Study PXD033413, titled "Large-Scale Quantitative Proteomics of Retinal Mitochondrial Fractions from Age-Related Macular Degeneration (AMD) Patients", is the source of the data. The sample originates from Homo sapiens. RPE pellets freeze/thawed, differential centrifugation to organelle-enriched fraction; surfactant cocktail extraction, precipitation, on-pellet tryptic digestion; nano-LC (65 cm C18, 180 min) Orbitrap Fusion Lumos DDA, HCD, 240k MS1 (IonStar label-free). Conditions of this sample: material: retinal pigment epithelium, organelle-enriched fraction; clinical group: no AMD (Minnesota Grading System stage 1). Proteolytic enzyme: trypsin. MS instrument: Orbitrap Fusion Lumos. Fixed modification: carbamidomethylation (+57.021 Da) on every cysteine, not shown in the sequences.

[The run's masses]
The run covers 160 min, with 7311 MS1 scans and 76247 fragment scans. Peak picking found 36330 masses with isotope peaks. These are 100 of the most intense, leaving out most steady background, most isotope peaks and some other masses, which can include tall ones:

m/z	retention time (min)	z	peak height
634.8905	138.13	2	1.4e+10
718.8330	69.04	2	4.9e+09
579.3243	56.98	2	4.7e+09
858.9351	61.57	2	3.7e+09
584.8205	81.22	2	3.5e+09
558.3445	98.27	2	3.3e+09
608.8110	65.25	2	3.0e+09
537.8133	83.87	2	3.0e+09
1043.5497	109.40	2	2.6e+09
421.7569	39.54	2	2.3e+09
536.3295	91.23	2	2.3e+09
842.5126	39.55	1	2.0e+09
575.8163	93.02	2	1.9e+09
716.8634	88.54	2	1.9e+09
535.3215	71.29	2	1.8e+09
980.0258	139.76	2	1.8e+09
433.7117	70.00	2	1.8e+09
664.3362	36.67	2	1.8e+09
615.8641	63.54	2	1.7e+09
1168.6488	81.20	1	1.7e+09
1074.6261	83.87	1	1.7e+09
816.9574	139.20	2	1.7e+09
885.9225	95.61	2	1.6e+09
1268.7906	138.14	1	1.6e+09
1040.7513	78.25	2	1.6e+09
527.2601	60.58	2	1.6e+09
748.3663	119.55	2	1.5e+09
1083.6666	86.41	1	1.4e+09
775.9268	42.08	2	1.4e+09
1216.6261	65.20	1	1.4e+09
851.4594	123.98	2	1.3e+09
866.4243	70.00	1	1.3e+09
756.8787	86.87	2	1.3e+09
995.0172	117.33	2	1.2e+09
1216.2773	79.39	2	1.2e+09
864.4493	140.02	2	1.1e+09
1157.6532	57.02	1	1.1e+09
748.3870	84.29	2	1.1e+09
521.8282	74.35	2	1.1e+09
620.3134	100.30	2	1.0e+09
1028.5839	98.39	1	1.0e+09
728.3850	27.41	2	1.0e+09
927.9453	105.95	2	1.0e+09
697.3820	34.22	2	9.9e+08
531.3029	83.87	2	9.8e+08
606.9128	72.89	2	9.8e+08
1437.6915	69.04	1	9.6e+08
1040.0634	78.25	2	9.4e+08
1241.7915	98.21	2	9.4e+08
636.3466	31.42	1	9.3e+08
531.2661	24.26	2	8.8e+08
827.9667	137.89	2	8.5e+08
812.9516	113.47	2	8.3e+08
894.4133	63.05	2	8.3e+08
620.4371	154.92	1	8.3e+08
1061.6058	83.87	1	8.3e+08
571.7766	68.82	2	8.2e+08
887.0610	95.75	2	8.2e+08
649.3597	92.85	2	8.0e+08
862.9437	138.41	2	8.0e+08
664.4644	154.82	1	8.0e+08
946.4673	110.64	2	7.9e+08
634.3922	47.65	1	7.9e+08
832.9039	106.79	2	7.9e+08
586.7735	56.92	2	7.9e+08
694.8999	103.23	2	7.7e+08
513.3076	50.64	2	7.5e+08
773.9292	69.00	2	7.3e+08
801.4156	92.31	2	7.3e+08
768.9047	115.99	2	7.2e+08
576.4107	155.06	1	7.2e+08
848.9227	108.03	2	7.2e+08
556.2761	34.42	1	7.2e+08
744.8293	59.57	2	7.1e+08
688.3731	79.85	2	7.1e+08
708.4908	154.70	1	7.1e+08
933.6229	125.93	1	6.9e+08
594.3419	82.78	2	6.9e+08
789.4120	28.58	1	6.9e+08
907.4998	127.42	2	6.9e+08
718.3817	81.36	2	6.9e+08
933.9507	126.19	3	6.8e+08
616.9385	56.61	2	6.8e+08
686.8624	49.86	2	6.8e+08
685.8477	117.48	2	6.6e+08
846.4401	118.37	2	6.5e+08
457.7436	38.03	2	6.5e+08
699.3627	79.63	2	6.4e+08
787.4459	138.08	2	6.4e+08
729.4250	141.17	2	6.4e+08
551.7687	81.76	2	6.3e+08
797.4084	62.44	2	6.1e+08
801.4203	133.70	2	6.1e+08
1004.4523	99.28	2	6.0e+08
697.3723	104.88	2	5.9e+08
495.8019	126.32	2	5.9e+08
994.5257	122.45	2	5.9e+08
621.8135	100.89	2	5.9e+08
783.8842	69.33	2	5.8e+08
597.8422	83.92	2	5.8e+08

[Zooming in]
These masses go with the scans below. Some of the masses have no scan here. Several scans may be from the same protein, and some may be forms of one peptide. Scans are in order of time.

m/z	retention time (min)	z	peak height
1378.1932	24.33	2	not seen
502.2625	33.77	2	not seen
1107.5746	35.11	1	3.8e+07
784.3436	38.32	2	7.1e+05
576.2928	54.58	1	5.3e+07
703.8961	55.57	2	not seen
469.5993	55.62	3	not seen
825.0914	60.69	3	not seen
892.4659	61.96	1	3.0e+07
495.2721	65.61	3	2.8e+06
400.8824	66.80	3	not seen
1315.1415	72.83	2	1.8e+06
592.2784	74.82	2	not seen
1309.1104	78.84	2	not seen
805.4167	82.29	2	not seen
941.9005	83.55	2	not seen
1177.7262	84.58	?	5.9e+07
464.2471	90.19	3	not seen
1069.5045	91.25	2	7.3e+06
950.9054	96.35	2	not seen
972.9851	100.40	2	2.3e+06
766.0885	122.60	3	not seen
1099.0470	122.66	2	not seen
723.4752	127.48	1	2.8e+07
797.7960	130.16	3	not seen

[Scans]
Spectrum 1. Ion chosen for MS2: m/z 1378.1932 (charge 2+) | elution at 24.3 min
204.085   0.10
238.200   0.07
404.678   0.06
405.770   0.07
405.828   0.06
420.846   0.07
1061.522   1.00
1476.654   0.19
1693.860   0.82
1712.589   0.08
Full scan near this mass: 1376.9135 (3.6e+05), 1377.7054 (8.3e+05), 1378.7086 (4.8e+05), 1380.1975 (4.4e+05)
Matches: {"LCHGLYGIFTPDQHLRFLEFYK with an M+1 precursor": "toss-up"}
Peaks accounted for: b9 at 1061.522, y13 at 1693.860

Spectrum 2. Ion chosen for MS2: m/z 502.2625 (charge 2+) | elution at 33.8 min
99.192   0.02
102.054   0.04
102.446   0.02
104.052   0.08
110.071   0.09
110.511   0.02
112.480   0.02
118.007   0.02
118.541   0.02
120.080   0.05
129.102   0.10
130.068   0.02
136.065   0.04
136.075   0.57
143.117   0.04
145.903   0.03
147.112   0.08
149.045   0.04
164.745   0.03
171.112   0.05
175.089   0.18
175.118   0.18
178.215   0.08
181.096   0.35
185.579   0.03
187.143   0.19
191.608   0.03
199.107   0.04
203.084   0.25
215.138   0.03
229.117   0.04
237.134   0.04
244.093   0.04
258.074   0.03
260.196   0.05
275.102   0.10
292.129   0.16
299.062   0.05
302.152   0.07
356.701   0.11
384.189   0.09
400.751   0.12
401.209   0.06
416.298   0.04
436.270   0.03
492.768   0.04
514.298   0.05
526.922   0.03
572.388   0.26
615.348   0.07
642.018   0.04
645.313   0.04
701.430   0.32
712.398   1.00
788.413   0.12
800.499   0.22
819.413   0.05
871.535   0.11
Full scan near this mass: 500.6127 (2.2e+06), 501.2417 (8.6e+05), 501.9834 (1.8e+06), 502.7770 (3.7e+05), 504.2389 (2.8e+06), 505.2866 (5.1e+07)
Matches: {"YQPTLPER": "near certain"}
Peaks accounted for: imm E at 102.054, imm Y at 136.075, y1 at 175.118, b2-NH3 at 275.102, b2 at 292.129, y6^2+ at 356.701, y3-NH3 at 384.189, y3 at 401.209, y4 at 514.298, y5 at 615.348, y6 at 712.398

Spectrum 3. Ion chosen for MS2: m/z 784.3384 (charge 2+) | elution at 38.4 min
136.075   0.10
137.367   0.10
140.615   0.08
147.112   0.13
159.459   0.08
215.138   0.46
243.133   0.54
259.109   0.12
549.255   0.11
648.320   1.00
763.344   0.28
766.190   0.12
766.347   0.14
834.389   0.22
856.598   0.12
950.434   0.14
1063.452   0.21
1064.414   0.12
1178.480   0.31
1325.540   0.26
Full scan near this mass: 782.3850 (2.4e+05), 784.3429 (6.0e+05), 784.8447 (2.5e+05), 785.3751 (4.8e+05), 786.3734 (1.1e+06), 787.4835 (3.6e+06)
Matches: {"IEFDNDADPTSESK": "near certain"}
Peaks accounted for: y1 at 147.112, a2 at 215.138, b2 at 243.133, y6 at 648.320, y7 at 763.344, y8 at 834.389, y10 at 1063.452, y11 at 1178.480, y12 at 1325.540

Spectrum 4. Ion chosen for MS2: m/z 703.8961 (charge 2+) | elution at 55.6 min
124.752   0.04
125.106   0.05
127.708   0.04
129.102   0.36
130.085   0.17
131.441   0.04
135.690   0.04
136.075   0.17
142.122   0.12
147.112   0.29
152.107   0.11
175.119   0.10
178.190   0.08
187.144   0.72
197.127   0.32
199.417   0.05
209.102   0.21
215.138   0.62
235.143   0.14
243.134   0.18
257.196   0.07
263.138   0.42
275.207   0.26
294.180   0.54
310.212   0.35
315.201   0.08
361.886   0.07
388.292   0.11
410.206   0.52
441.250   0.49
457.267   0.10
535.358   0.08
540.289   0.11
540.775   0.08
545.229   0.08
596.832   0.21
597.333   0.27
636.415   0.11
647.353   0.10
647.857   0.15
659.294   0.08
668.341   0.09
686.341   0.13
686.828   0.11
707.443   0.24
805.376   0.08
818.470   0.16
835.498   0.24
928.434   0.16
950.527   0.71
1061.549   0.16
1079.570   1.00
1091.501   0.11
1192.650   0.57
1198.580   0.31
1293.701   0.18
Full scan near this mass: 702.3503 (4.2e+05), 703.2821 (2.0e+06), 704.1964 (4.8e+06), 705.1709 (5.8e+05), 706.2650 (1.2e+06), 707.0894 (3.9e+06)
Matches: {"LTLEDQATFIKK": "near certain"}
Peaks accounted for: y1-H2O at 129.102, y1-NH3 at 130.085, y1 at 147.112, a2 at 187.144, b2-H2O at 197.127, b2 at 215.138, LE internal at 243.134, y2-H2O at 257.196, y2 at 275.207, b3-H2O at 310.212, y3 at 388.292, b4 at 457.267, y4 at 535.358, y9^2+ at 540.289, y10^2+ at 596.832, y10^2+ isotope at 597.333, y11^2+ at 647.353, y11^2+ isotope at 647.857, y6 at 707.443, y7-NH3 at 818.470, y7 at 835.498, y8 at 950.527, y9-H2O at 1061.549, y9 at 1079.570, y10 at 1192.650, y11 at 1293.701

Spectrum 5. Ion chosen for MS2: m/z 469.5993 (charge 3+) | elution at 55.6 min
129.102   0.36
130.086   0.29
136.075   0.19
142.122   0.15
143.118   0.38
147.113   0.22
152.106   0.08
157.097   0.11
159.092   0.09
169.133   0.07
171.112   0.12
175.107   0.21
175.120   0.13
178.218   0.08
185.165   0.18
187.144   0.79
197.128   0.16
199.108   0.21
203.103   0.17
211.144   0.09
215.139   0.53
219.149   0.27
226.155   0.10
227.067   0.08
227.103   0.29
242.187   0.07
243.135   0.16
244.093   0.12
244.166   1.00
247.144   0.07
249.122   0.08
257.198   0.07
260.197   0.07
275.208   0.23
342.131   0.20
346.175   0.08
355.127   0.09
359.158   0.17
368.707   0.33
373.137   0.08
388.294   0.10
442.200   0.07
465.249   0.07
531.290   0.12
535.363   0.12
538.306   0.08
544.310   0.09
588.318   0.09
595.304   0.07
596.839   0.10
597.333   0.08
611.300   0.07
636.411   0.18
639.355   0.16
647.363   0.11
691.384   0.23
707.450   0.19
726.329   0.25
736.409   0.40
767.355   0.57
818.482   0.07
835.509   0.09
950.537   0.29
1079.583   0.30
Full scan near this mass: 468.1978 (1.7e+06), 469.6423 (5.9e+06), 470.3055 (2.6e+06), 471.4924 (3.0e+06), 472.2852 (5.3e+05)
Same neutral mass as scan 4, at another charge and at about the same time. Recurring here: scan 4's y3, y4, y6, y7, y8, y9, y10^2+ and y11^2+.
Matches: {"LTLEDQATFIKK": "near certain"}
Peaks accounted for: y1-H2O at 129.102, y1-NH3 at 130.086, y1 at 147.113, a2 at 187.144, b2-H2O at 197.128, b2 at 215.139, y2-H2O at 257.198, y2 at 275.208, EDQ-H2O internal at 355.127, EDQ internal at 373.137, y3 at 388.294, y9-H2O^2+ at 531.290, y4 at 535.363, y10-NH3^2+ at 588.318, y10^2+ at 596.839, y5 at 636.411, y11^2+ at 647.363, y6 at 707.450, y7-NH3 at 818.482, y7 at 835.509, y8 at 950.537, y9 at 1079.583

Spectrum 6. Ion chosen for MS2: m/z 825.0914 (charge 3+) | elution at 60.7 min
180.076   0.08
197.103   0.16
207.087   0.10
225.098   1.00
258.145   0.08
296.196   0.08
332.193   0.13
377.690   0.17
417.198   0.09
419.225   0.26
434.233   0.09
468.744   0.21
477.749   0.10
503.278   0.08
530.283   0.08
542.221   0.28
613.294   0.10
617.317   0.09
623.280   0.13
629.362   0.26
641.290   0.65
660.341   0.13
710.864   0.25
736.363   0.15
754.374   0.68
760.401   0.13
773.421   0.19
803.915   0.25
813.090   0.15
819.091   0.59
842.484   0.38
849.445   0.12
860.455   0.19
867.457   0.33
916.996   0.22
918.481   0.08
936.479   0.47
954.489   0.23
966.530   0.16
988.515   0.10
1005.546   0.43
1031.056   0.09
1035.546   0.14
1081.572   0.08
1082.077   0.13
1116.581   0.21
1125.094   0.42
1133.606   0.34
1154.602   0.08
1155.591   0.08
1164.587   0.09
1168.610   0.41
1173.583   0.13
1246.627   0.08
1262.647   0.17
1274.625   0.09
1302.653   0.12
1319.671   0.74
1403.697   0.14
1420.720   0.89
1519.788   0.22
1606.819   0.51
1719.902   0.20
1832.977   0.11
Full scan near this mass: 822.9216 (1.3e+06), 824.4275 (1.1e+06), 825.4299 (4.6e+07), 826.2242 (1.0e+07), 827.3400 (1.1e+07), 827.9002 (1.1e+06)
Matches: {"HSSTEVLLSVTGEQYGRPISGQK": "near certain"}
Peaks accounted for: a2 at 197.103, b2-H2O at 207.087, b2 at 225.098, y2-NH3 at 258.145, y3 at 332.193, b7^2+ at 377.690, STEV internal at 417.198, y4 at 419.225, b8^2+ at 434.233, b9-H2O^2+ at 468.744, b9^2+ at 477.749, y9^2+ at 503.278, b5 at 542.221, a6 at 613.294, b6-H2O at 623.280, y6 at 629.362, b6 at 641.290, y12^2+ at 660.341, y13^2+ at 710.864, b7-H2O at 736.363, b7 at 754.374, y14^2+ at 760.401, y15^2+ at 803.915, p-H2O^3+ at 819.091, y8 at 842.484, b8-H2O at 849.445, y16^2+ at 860.455, b8 at 867.457, y17^2+ at 916.996, b9-H2O at 936.479, b9 at 954.489, y18^2+ at 966.530, y9-NH3 at 988.515, y9 at 1005.546, y19^2+ at 1031.056, b10-H2O at 1035.546, y20^2+ at 1081.572, y20^2+ isotope at 1082.077, y10-NH3 at 1116.581, y21^2+ at 1125.094, y10 at 1133.606, b11 at 1154.602, y22^2+ at 1168.610, y11 at 1262.647, y12-NH3 at 1302.653, y12 at 1319.671, y13-NH3 at 1403.697, y13 at 1420.720, y14 at 1519.788, y15 at 1606.819, y16 at 1719.902, y17 at 1832.977

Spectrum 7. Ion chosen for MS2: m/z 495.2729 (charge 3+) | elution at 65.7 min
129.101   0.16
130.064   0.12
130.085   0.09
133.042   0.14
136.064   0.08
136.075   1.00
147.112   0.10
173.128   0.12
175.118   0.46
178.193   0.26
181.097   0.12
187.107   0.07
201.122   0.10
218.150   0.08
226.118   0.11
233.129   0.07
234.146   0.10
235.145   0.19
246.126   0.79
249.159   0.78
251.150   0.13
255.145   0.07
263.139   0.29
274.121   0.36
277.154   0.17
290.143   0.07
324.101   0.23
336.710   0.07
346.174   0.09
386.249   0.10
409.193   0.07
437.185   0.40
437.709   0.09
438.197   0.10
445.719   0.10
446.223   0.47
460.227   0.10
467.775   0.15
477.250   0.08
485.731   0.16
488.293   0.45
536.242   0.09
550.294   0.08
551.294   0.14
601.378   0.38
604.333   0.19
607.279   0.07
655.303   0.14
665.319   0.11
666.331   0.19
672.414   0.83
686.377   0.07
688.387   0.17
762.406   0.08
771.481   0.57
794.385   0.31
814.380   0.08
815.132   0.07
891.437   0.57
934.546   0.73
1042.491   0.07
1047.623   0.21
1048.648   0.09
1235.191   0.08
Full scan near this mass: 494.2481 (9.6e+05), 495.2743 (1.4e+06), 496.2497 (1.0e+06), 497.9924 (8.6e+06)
Matches: {"LYCIYVAIGQKR": "near certain"}
Peaks accounted for: imm C(cam) at 133.042, imm Y at 136.075, y1 at 175.118, YV-CO internal at 235.145, CI-CO internal at 246.126, a2 at 249.159, YV internal at 263.139, CI internal at 274.121, b2 at 277.154, YC internal at 324.101, y6^2+ at 336.710, y7^2+ at 386.249, a3 at 409.193, b3 at 437.185, y8^2+ at 467.775, y4 at 488.293, y5 at 601.378, y10^2+ at 604.333, y6 at 672.414, y7 at 771.481, b6-H2O at 794.385, y8 at 934.546, y9 at 1047.623

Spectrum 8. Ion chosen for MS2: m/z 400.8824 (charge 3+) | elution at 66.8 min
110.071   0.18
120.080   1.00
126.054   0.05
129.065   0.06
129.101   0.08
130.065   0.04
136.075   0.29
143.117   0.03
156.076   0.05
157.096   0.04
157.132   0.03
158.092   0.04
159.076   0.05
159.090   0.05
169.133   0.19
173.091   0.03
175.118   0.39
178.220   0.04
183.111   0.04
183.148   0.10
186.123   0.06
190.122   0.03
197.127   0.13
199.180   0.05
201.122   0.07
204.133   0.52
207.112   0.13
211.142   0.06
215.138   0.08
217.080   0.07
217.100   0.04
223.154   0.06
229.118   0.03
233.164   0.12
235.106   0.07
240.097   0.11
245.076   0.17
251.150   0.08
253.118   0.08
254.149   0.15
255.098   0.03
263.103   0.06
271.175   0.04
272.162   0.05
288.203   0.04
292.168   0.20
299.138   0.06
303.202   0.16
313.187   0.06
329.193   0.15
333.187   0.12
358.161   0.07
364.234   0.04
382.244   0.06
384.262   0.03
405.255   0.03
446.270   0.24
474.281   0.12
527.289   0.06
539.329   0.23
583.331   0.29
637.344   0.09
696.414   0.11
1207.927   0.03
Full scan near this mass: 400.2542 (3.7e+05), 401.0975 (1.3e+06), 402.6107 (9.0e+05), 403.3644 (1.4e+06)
Matches: {"FDELLHLASR": "near certain"}
Peaks accounted for: imm H at 110.071, imm F at 120.080, y1-NH3 at 158.092, y1 at 175.118, a2 at 235.106, LAS-H2O internal at 254.149, b2 at 263.103, LAS internal at 272.162, y5^2+ at 292.168, y3 at 333.187, DEL internal at 358.161, LLH internal at 364.234, y7^2+ at 405.255, y4 at 446.270, y9^2+ at 527.289, y5 at 583.331, y6 at 696.414

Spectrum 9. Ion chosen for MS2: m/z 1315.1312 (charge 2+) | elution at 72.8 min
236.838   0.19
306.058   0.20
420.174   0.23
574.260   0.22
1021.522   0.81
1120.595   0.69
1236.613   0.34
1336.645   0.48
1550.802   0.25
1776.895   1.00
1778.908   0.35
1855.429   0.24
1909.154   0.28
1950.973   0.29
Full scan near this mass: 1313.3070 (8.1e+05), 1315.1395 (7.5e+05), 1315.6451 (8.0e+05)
Matches: {"AFQASSSSSPETLTDVGTSSQVSSLR": "toss-up"}
Peaks accounted for: b6-H2O at 574.260, y10 at 1021.522, y11 at 1120.595, y15 at 1550.802, y17 at 1776.895, y19 at 1950.973

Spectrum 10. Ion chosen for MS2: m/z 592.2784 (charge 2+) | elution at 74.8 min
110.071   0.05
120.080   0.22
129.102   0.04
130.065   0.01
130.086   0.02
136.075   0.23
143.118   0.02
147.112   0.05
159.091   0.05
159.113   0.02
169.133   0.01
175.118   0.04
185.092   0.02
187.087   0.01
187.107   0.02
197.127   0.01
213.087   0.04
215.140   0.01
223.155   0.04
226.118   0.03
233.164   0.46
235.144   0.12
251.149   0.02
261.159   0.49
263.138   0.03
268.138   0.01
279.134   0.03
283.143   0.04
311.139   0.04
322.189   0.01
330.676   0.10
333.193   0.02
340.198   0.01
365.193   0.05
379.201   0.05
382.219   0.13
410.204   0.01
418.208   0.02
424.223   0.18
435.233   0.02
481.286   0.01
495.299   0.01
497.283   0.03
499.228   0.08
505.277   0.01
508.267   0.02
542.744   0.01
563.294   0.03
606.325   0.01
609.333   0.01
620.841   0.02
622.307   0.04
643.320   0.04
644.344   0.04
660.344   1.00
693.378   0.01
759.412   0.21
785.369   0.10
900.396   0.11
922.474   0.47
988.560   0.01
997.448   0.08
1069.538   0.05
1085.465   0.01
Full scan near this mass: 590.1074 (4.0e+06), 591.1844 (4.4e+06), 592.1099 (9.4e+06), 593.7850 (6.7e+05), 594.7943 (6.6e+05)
Matches: {"VSPDYNWFR": "near certain"}
Peaks accounted for: imm F at 120.080, imm Y at 136.075, imm W at 159.091, a2 at 159.113, y1 at 175.118, b2 at 187.107, y2 at 322.189, y7^2+ at 499.228, y3 at 508.267, y8^2+ at 542.744, y4 at 622.307, y5 at 785.369, y6 at 900.396, y7 at 997.448

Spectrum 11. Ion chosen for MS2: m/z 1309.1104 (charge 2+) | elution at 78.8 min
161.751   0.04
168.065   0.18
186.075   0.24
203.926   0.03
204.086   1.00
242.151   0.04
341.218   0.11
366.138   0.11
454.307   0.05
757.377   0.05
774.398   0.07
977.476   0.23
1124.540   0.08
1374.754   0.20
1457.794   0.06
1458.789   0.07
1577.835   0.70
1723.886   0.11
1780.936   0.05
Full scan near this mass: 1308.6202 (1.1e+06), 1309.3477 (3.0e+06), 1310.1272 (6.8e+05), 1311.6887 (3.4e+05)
Matches: {"LVQLFPN[Glycan:HexNAc3Hex3Fuc1]DTSLK with an M+1 precursor": "very likely"}
Peaks accounted for: ox HexNAc-2H2O at 168.065, ox HexNAc-H2O at 186.075, ox HexNAc at 204.086, QL internal at 242.151, b3 at 341.218, ox HexHexNAc at 366.138, b4 at 454.307, y7-NH3 at 757.377, y7 at 774.398, Y0 at 1374.754, Y1 at 1577.835, Y1+Fuc at 1723.886, Y2 at 1780.936

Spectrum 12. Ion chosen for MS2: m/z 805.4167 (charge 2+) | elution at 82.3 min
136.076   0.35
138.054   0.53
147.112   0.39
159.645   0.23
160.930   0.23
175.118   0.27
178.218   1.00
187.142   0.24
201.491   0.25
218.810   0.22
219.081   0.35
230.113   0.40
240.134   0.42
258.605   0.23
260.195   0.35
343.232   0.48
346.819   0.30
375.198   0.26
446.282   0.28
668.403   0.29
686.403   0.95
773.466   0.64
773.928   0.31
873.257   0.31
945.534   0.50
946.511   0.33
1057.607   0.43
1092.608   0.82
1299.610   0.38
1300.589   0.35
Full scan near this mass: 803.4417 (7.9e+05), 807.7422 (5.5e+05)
Matches: {"AM[Oxidation]EGIFMKPSELLK": "very likely"}
Peaks accounted for: y1 at 147.112, b2 at 219.081, y2 at 260.195, y6-H2O at 668.403, y6 at 686.403, y8 at 945.534, y9 at 1092.608

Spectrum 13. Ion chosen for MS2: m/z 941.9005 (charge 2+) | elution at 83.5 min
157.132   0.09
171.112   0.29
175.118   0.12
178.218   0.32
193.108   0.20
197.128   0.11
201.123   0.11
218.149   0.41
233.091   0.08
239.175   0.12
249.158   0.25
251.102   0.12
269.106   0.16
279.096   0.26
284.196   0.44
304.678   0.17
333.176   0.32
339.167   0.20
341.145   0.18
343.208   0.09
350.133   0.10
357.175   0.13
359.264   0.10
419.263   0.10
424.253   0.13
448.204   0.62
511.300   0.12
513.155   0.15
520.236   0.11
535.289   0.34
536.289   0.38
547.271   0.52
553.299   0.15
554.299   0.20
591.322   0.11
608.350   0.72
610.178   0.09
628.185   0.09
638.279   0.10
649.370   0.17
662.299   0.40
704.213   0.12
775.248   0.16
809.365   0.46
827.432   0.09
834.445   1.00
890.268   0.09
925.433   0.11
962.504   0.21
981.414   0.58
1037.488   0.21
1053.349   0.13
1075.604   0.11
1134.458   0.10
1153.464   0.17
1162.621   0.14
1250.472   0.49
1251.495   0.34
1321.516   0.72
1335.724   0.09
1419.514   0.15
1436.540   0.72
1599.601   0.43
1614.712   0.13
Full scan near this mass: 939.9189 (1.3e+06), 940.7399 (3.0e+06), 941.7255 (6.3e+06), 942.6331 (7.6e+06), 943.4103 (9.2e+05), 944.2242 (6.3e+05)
Matches: {"LGIYDAD[Dehydrated]GDGDFDVDDAK": "very likely"}
Peaks accounted for: b2 at 171.112, y2-NH3 at 201.123, y2 at 218.149, YD-CO internal at 251.102, YD internal at 279.096, b3 at 284.196, y3 at 333.176, YDA internal at 350.133, y4 at 448.204, y5 at 547.271, y6 at 662.299, y7 at 809.365, y9 at 981.414, y11 at 1153.464, y12 at 1250.472, y13 at 1321.516, y14-NH3 at 1419.514, y14 at 1436.540, y15 at 1599.601

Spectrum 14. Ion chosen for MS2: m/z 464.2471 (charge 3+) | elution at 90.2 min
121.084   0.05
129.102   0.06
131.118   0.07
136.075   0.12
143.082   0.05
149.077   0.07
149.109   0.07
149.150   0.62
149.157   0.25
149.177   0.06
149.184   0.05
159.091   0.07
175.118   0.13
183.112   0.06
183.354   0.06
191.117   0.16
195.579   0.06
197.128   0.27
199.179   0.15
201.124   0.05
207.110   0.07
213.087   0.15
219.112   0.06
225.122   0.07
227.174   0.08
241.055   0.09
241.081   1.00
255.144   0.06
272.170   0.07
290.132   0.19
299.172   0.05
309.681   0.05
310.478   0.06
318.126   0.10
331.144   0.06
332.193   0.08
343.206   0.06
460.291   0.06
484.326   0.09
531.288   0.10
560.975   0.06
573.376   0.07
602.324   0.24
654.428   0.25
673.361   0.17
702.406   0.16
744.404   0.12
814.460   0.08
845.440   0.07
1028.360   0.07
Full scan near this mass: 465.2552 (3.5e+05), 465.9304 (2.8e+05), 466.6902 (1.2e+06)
Matches: {"AFIDVTAAAENIR": "near certain"}
Peaks accounted for: y1 at 175.118, a2 at 191.117, b2 at 219.112, b3 at 332.193, y4 at 531.288, y5 at 602.324, y6 at 673.361, y7 at 744.404, y8 at 845.440

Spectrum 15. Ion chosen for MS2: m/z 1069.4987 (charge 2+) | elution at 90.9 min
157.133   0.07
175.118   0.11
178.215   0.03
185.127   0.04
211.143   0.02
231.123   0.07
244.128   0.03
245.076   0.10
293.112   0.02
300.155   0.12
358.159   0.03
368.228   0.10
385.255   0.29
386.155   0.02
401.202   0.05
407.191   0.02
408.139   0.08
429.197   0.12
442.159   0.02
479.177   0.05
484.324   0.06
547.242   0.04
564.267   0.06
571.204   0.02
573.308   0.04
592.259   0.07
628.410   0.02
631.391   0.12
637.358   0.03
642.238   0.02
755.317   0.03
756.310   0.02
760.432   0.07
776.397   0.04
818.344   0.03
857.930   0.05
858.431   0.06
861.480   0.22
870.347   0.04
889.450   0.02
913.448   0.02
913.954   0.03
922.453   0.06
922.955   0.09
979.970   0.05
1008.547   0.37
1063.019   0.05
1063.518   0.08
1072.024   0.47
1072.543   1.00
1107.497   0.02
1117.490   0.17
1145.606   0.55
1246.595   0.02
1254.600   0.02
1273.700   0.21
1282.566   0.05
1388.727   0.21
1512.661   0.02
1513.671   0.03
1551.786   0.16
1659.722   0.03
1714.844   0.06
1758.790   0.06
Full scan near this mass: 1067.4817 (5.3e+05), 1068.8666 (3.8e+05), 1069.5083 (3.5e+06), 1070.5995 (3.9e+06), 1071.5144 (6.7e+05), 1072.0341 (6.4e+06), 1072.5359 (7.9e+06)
Matches: not identified

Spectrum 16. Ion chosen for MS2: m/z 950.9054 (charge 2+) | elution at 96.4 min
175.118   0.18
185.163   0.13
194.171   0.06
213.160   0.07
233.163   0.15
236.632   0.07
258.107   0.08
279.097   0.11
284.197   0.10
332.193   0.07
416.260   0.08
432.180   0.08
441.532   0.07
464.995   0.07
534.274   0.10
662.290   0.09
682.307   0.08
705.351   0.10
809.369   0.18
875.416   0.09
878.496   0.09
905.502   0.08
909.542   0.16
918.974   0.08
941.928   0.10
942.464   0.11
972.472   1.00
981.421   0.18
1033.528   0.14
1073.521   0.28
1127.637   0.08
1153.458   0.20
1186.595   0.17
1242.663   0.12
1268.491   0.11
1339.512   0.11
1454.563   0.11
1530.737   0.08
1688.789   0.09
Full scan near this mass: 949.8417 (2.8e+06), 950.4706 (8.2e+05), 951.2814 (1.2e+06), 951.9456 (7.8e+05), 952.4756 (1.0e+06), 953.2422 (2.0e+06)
Compared with scan 13, this peptide measures about 18.01 Da heavier. The peaks in common include that scan's b3, y6, y7, y9 and y11. Shifted by that mass: that scan's y12 to 1268.491, y13 to 1339.512, y14 to 1454.563.
Matches: {"LGIYDADGDGDFDVDDAK": "very likely"}
Peaks accounted for: b3 at 284.197, y6 at 662.290, y7 at 809.369, y9 at 981.421, y11 at 1153.458, y12 at 1268.491, y13 at 1339.512, y14 at 1454.563

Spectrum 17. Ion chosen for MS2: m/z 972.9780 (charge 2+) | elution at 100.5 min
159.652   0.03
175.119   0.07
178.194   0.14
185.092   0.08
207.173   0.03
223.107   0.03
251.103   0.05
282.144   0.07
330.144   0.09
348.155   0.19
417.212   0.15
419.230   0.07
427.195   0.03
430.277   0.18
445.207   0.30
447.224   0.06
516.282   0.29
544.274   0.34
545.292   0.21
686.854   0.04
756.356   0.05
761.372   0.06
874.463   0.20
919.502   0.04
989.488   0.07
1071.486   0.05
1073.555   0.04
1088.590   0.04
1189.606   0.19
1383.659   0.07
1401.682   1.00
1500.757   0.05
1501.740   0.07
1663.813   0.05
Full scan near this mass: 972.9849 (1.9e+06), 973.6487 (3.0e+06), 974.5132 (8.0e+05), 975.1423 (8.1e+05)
Matches: {"PPSYVPDTVDLTDDALAR": "near certain"}
Peaks accounted for: y1 at 175.119, PS internal at 185.092, SY-CO internal at 223.107, SY internal at 251.103, b3 at 282.144, PSY-H2O internal at 330.144, PSY internal at 348.155, a4 at 417.212, b4-H2O at 427.195, y4 at 430.277, b4 at 445.207, PSYV internal at 447.224, a5 at 516.282, b5 at 544.274, b7 at 756.356, y7 at 761.372, y8 at 874.463, y9 at 989.488, b10 at 1071.486, y11 at 1189.606, y13-H2O at 1383.659, y13 at 1401.682, y14 at 1500.757, y15 at 1663.813

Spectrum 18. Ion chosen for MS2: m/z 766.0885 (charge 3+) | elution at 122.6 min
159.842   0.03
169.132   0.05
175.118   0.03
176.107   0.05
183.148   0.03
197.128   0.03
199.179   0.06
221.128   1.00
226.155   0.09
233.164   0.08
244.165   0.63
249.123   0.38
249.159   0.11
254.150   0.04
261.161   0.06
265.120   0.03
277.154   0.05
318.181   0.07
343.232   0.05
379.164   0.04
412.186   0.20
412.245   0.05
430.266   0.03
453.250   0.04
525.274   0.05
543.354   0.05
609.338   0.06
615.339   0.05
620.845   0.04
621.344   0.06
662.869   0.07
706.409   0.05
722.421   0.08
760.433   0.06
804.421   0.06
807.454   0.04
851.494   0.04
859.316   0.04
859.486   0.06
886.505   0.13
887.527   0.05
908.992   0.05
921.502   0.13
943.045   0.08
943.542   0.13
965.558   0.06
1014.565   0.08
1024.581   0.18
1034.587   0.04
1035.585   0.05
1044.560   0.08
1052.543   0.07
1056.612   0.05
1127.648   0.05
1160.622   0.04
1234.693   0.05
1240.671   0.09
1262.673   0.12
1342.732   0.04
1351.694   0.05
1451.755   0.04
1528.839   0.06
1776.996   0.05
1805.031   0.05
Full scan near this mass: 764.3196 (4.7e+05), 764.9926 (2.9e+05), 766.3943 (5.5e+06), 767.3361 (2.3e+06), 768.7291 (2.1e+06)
Matches: {"TFYIIEREPLINTYISVPK": "near certain"}
Peaks accounted for: VP-CO internal at 169.132, VP internal at 197.128, a2 at 221.128, y2-H2O at 226.155, y2 at 244.165, b2 at 249.123, YI-CO internal at 249.159, TY internal at 265.120, YI internal at 277.154, y3 at 343.232, b3 at 412.186, y4 at 430.266, b7-H2O^2+ at 453.250, b4 at 525.274, y5 at 543.354, y6 at 706.409, y7 at 807.454, y15^2+ at 886.505, y8 at 921.502, y16^2+ at 943.045, y16^2+ isotope at 943.542, y17^2+ at 1024.581, y9 at 1034.587, y9 isotope at 1035.585, b8 at 1052.543, b10 at 1262.673

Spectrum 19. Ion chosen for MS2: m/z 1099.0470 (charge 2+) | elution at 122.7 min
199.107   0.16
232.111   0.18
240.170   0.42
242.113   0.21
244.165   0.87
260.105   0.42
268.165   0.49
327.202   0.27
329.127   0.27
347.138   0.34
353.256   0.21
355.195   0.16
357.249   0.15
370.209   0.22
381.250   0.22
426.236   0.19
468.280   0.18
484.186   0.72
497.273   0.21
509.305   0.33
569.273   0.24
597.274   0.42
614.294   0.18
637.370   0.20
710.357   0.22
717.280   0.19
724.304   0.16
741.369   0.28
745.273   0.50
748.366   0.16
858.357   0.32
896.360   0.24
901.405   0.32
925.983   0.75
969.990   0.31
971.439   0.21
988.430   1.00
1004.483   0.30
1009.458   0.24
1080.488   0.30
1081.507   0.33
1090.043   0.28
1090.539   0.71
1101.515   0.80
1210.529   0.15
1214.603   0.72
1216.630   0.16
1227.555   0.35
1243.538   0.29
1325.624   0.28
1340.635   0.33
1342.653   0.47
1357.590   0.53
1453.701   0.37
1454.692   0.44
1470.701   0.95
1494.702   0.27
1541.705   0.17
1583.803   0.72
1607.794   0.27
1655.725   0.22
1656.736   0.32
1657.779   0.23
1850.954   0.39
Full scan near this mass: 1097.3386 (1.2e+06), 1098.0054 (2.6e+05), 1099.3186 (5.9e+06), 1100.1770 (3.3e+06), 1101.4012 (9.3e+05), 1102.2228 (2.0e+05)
Matches: {"QMSPGIIQQLLSCSCHLPK": "near certain"}
Peaks accounted for: a2 at 232.111, SPG internal at 242.113, y2 at 244.165, b2 at 260.105, PGI internal at 268.165, b3-H2O at 329.127, b3 at 347.138, SPGI internal at 355.195, y3 at 357.249, IQQ internal at 370.209, PGII internal at 381.250, b5-NH3 at 484.186, PGIIQ internal at 509.305, b6-NH3 at 597.274, b6 at 614.294, b7-NH3 at 710.357, y6 at 741.369, y7 at 901.405, y16^2+ at 925.983, y8 at 988.430, p-H2O^2+ at 1090.043, p-NH3^2+ at 1090.539, y9 at 1101.515, y10 at 1214.603, y11-NH3 at 1325.624, y11 at 1342.653, y12-NH3 at 1453.701, y12 at 1470.701, y13 at 1583.803, y16 at 1850.954

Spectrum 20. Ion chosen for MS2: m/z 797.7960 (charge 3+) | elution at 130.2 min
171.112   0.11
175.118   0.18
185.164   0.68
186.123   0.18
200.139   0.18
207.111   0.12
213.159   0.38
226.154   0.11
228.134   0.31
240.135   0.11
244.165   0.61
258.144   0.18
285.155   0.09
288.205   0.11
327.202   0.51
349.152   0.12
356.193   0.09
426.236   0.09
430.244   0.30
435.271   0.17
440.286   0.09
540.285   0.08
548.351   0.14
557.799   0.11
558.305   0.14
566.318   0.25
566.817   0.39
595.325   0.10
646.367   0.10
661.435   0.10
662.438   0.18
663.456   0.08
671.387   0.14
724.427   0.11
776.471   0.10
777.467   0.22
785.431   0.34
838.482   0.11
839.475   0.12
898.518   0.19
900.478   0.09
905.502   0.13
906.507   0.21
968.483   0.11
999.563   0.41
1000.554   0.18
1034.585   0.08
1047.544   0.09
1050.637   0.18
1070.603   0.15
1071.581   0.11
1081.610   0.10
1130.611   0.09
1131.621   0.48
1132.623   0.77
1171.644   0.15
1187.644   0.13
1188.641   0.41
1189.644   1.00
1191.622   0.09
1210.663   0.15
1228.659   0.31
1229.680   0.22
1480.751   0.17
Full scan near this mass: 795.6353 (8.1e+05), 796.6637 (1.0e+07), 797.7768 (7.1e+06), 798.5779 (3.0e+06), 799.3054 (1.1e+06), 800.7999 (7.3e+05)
Matches: {"VINLGKPLTNLGTATLNIQWPK": "near certain"}
Peaks accounted for: a2 at 185.164, y3-NH3^2+ at 207.111, b2 at 213.159, y2-H2O at 226.154, y2 at 244.165, NLG internal at 285.155, b3 at 327.202, NIQ internal at 356.193, PLTN internal at 426.236, y3 at 430.244, b4 at 440.286, y4 at 558.305, y5 at 671.387, y6 at 785.431, y7 at 898.518, y8 at 999.563, b10 at 1050.637, y9 at 1070.603, y20-NH3^2+ at 1081.610, y10 at 1171.644, y11-H2O at 1210.663, y11 at 1228.659
Probable co-eluting peptide: IGSFGPQEDLLFLR (2+), giving b2 at 171.112, y1 at 175.118, b3 at 258.144, y2 at 288.205, y3 at 435.271, y5 at 661.435, y6 at 776.471, y7 at 905.502, y10 at 1187.644

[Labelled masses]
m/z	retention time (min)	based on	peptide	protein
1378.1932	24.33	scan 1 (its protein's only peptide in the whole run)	LCHGLYGIFTPDQHLRFLEFYK with an M+1 precursor (uncertain)	PPP4R4, if the peptide is right (rests on one peptide)
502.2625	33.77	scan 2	YQPTLPER	C1GALT1
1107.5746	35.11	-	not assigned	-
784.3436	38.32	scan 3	IEFDNDADPTSESK	ITGA6
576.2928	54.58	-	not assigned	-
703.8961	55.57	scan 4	LTLEDQATFIKK	DAG1
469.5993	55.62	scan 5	LTLEDQATFIKK	DAG1
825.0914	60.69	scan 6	HSSTEVLLSVTGEQYGRPISGQK	SDF2
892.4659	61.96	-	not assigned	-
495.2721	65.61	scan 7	LYCIYVAIGQKR	ATP5F1A
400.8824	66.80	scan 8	FDELLHLASR	PANK4
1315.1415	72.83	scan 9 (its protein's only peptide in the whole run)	AFQASSSSSPETLTDVGTSSQVSSLR (uncertain)	FAM221A, if the peptide is right (rests on one peptide)
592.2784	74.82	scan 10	VSPDYNWFR	SPG21
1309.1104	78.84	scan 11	LVQLFPN[Glycan:HexNAc3Hex3Fuc1]DTSLK with an M+1 precursor	ASPH
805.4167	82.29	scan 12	AM[Oxidation]EGIFMKPSELLK	SDF2
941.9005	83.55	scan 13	LGIYDAD[Dehydrated]GDGDFDVDDAK	ASPH
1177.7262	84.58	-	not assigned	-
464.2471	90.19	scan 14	AFIDVTAAAENIR	ITGA6
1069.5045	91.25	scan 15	not assigned	-
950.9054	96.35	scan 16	LGIYDADGDGDFDVDDAK	ASPH
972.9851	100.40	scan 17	PPSYVPDTVDLTDDALAR	PANK4
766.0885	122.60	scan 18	TFYIIEREPLINTYISVPK	TRAPPC5
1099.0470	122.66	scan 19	QMSPGIIQQLLSCSCHLPK	SLC39A12
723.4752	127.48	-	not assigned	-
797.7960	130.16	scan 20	VINLGKPLTNLGTATLNIQWPK	ITGA6

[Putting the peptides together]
- Scans 3, 14 and 20: 3 peptides of Integrin alpha-6 (ITGA6, P23229). These scans cover residues 97-110, 875-896 and 1016-1028 of its 1130 residues.
- Scans 6 and 12: 2 peptides of Stromal cell-derived factor 2 (SDF2, Q99470). These scans cover residues 152-174 and 190-203 of its 211 residues.
- Scans 8 and 17: 2 peptides of 4'-phosphopantetheine phosphatase (PANK4, Q9NVE7). These scans cover residues 235-244 and 428-445 of its 773 residues.
- Scans 11, 13 and 16: 2 peptides of Aspartyl/asparaginyl beta-hydroxylase (ASPH, Q12797). These scans cover residues 87-104 and 446-457 of its 758 residues.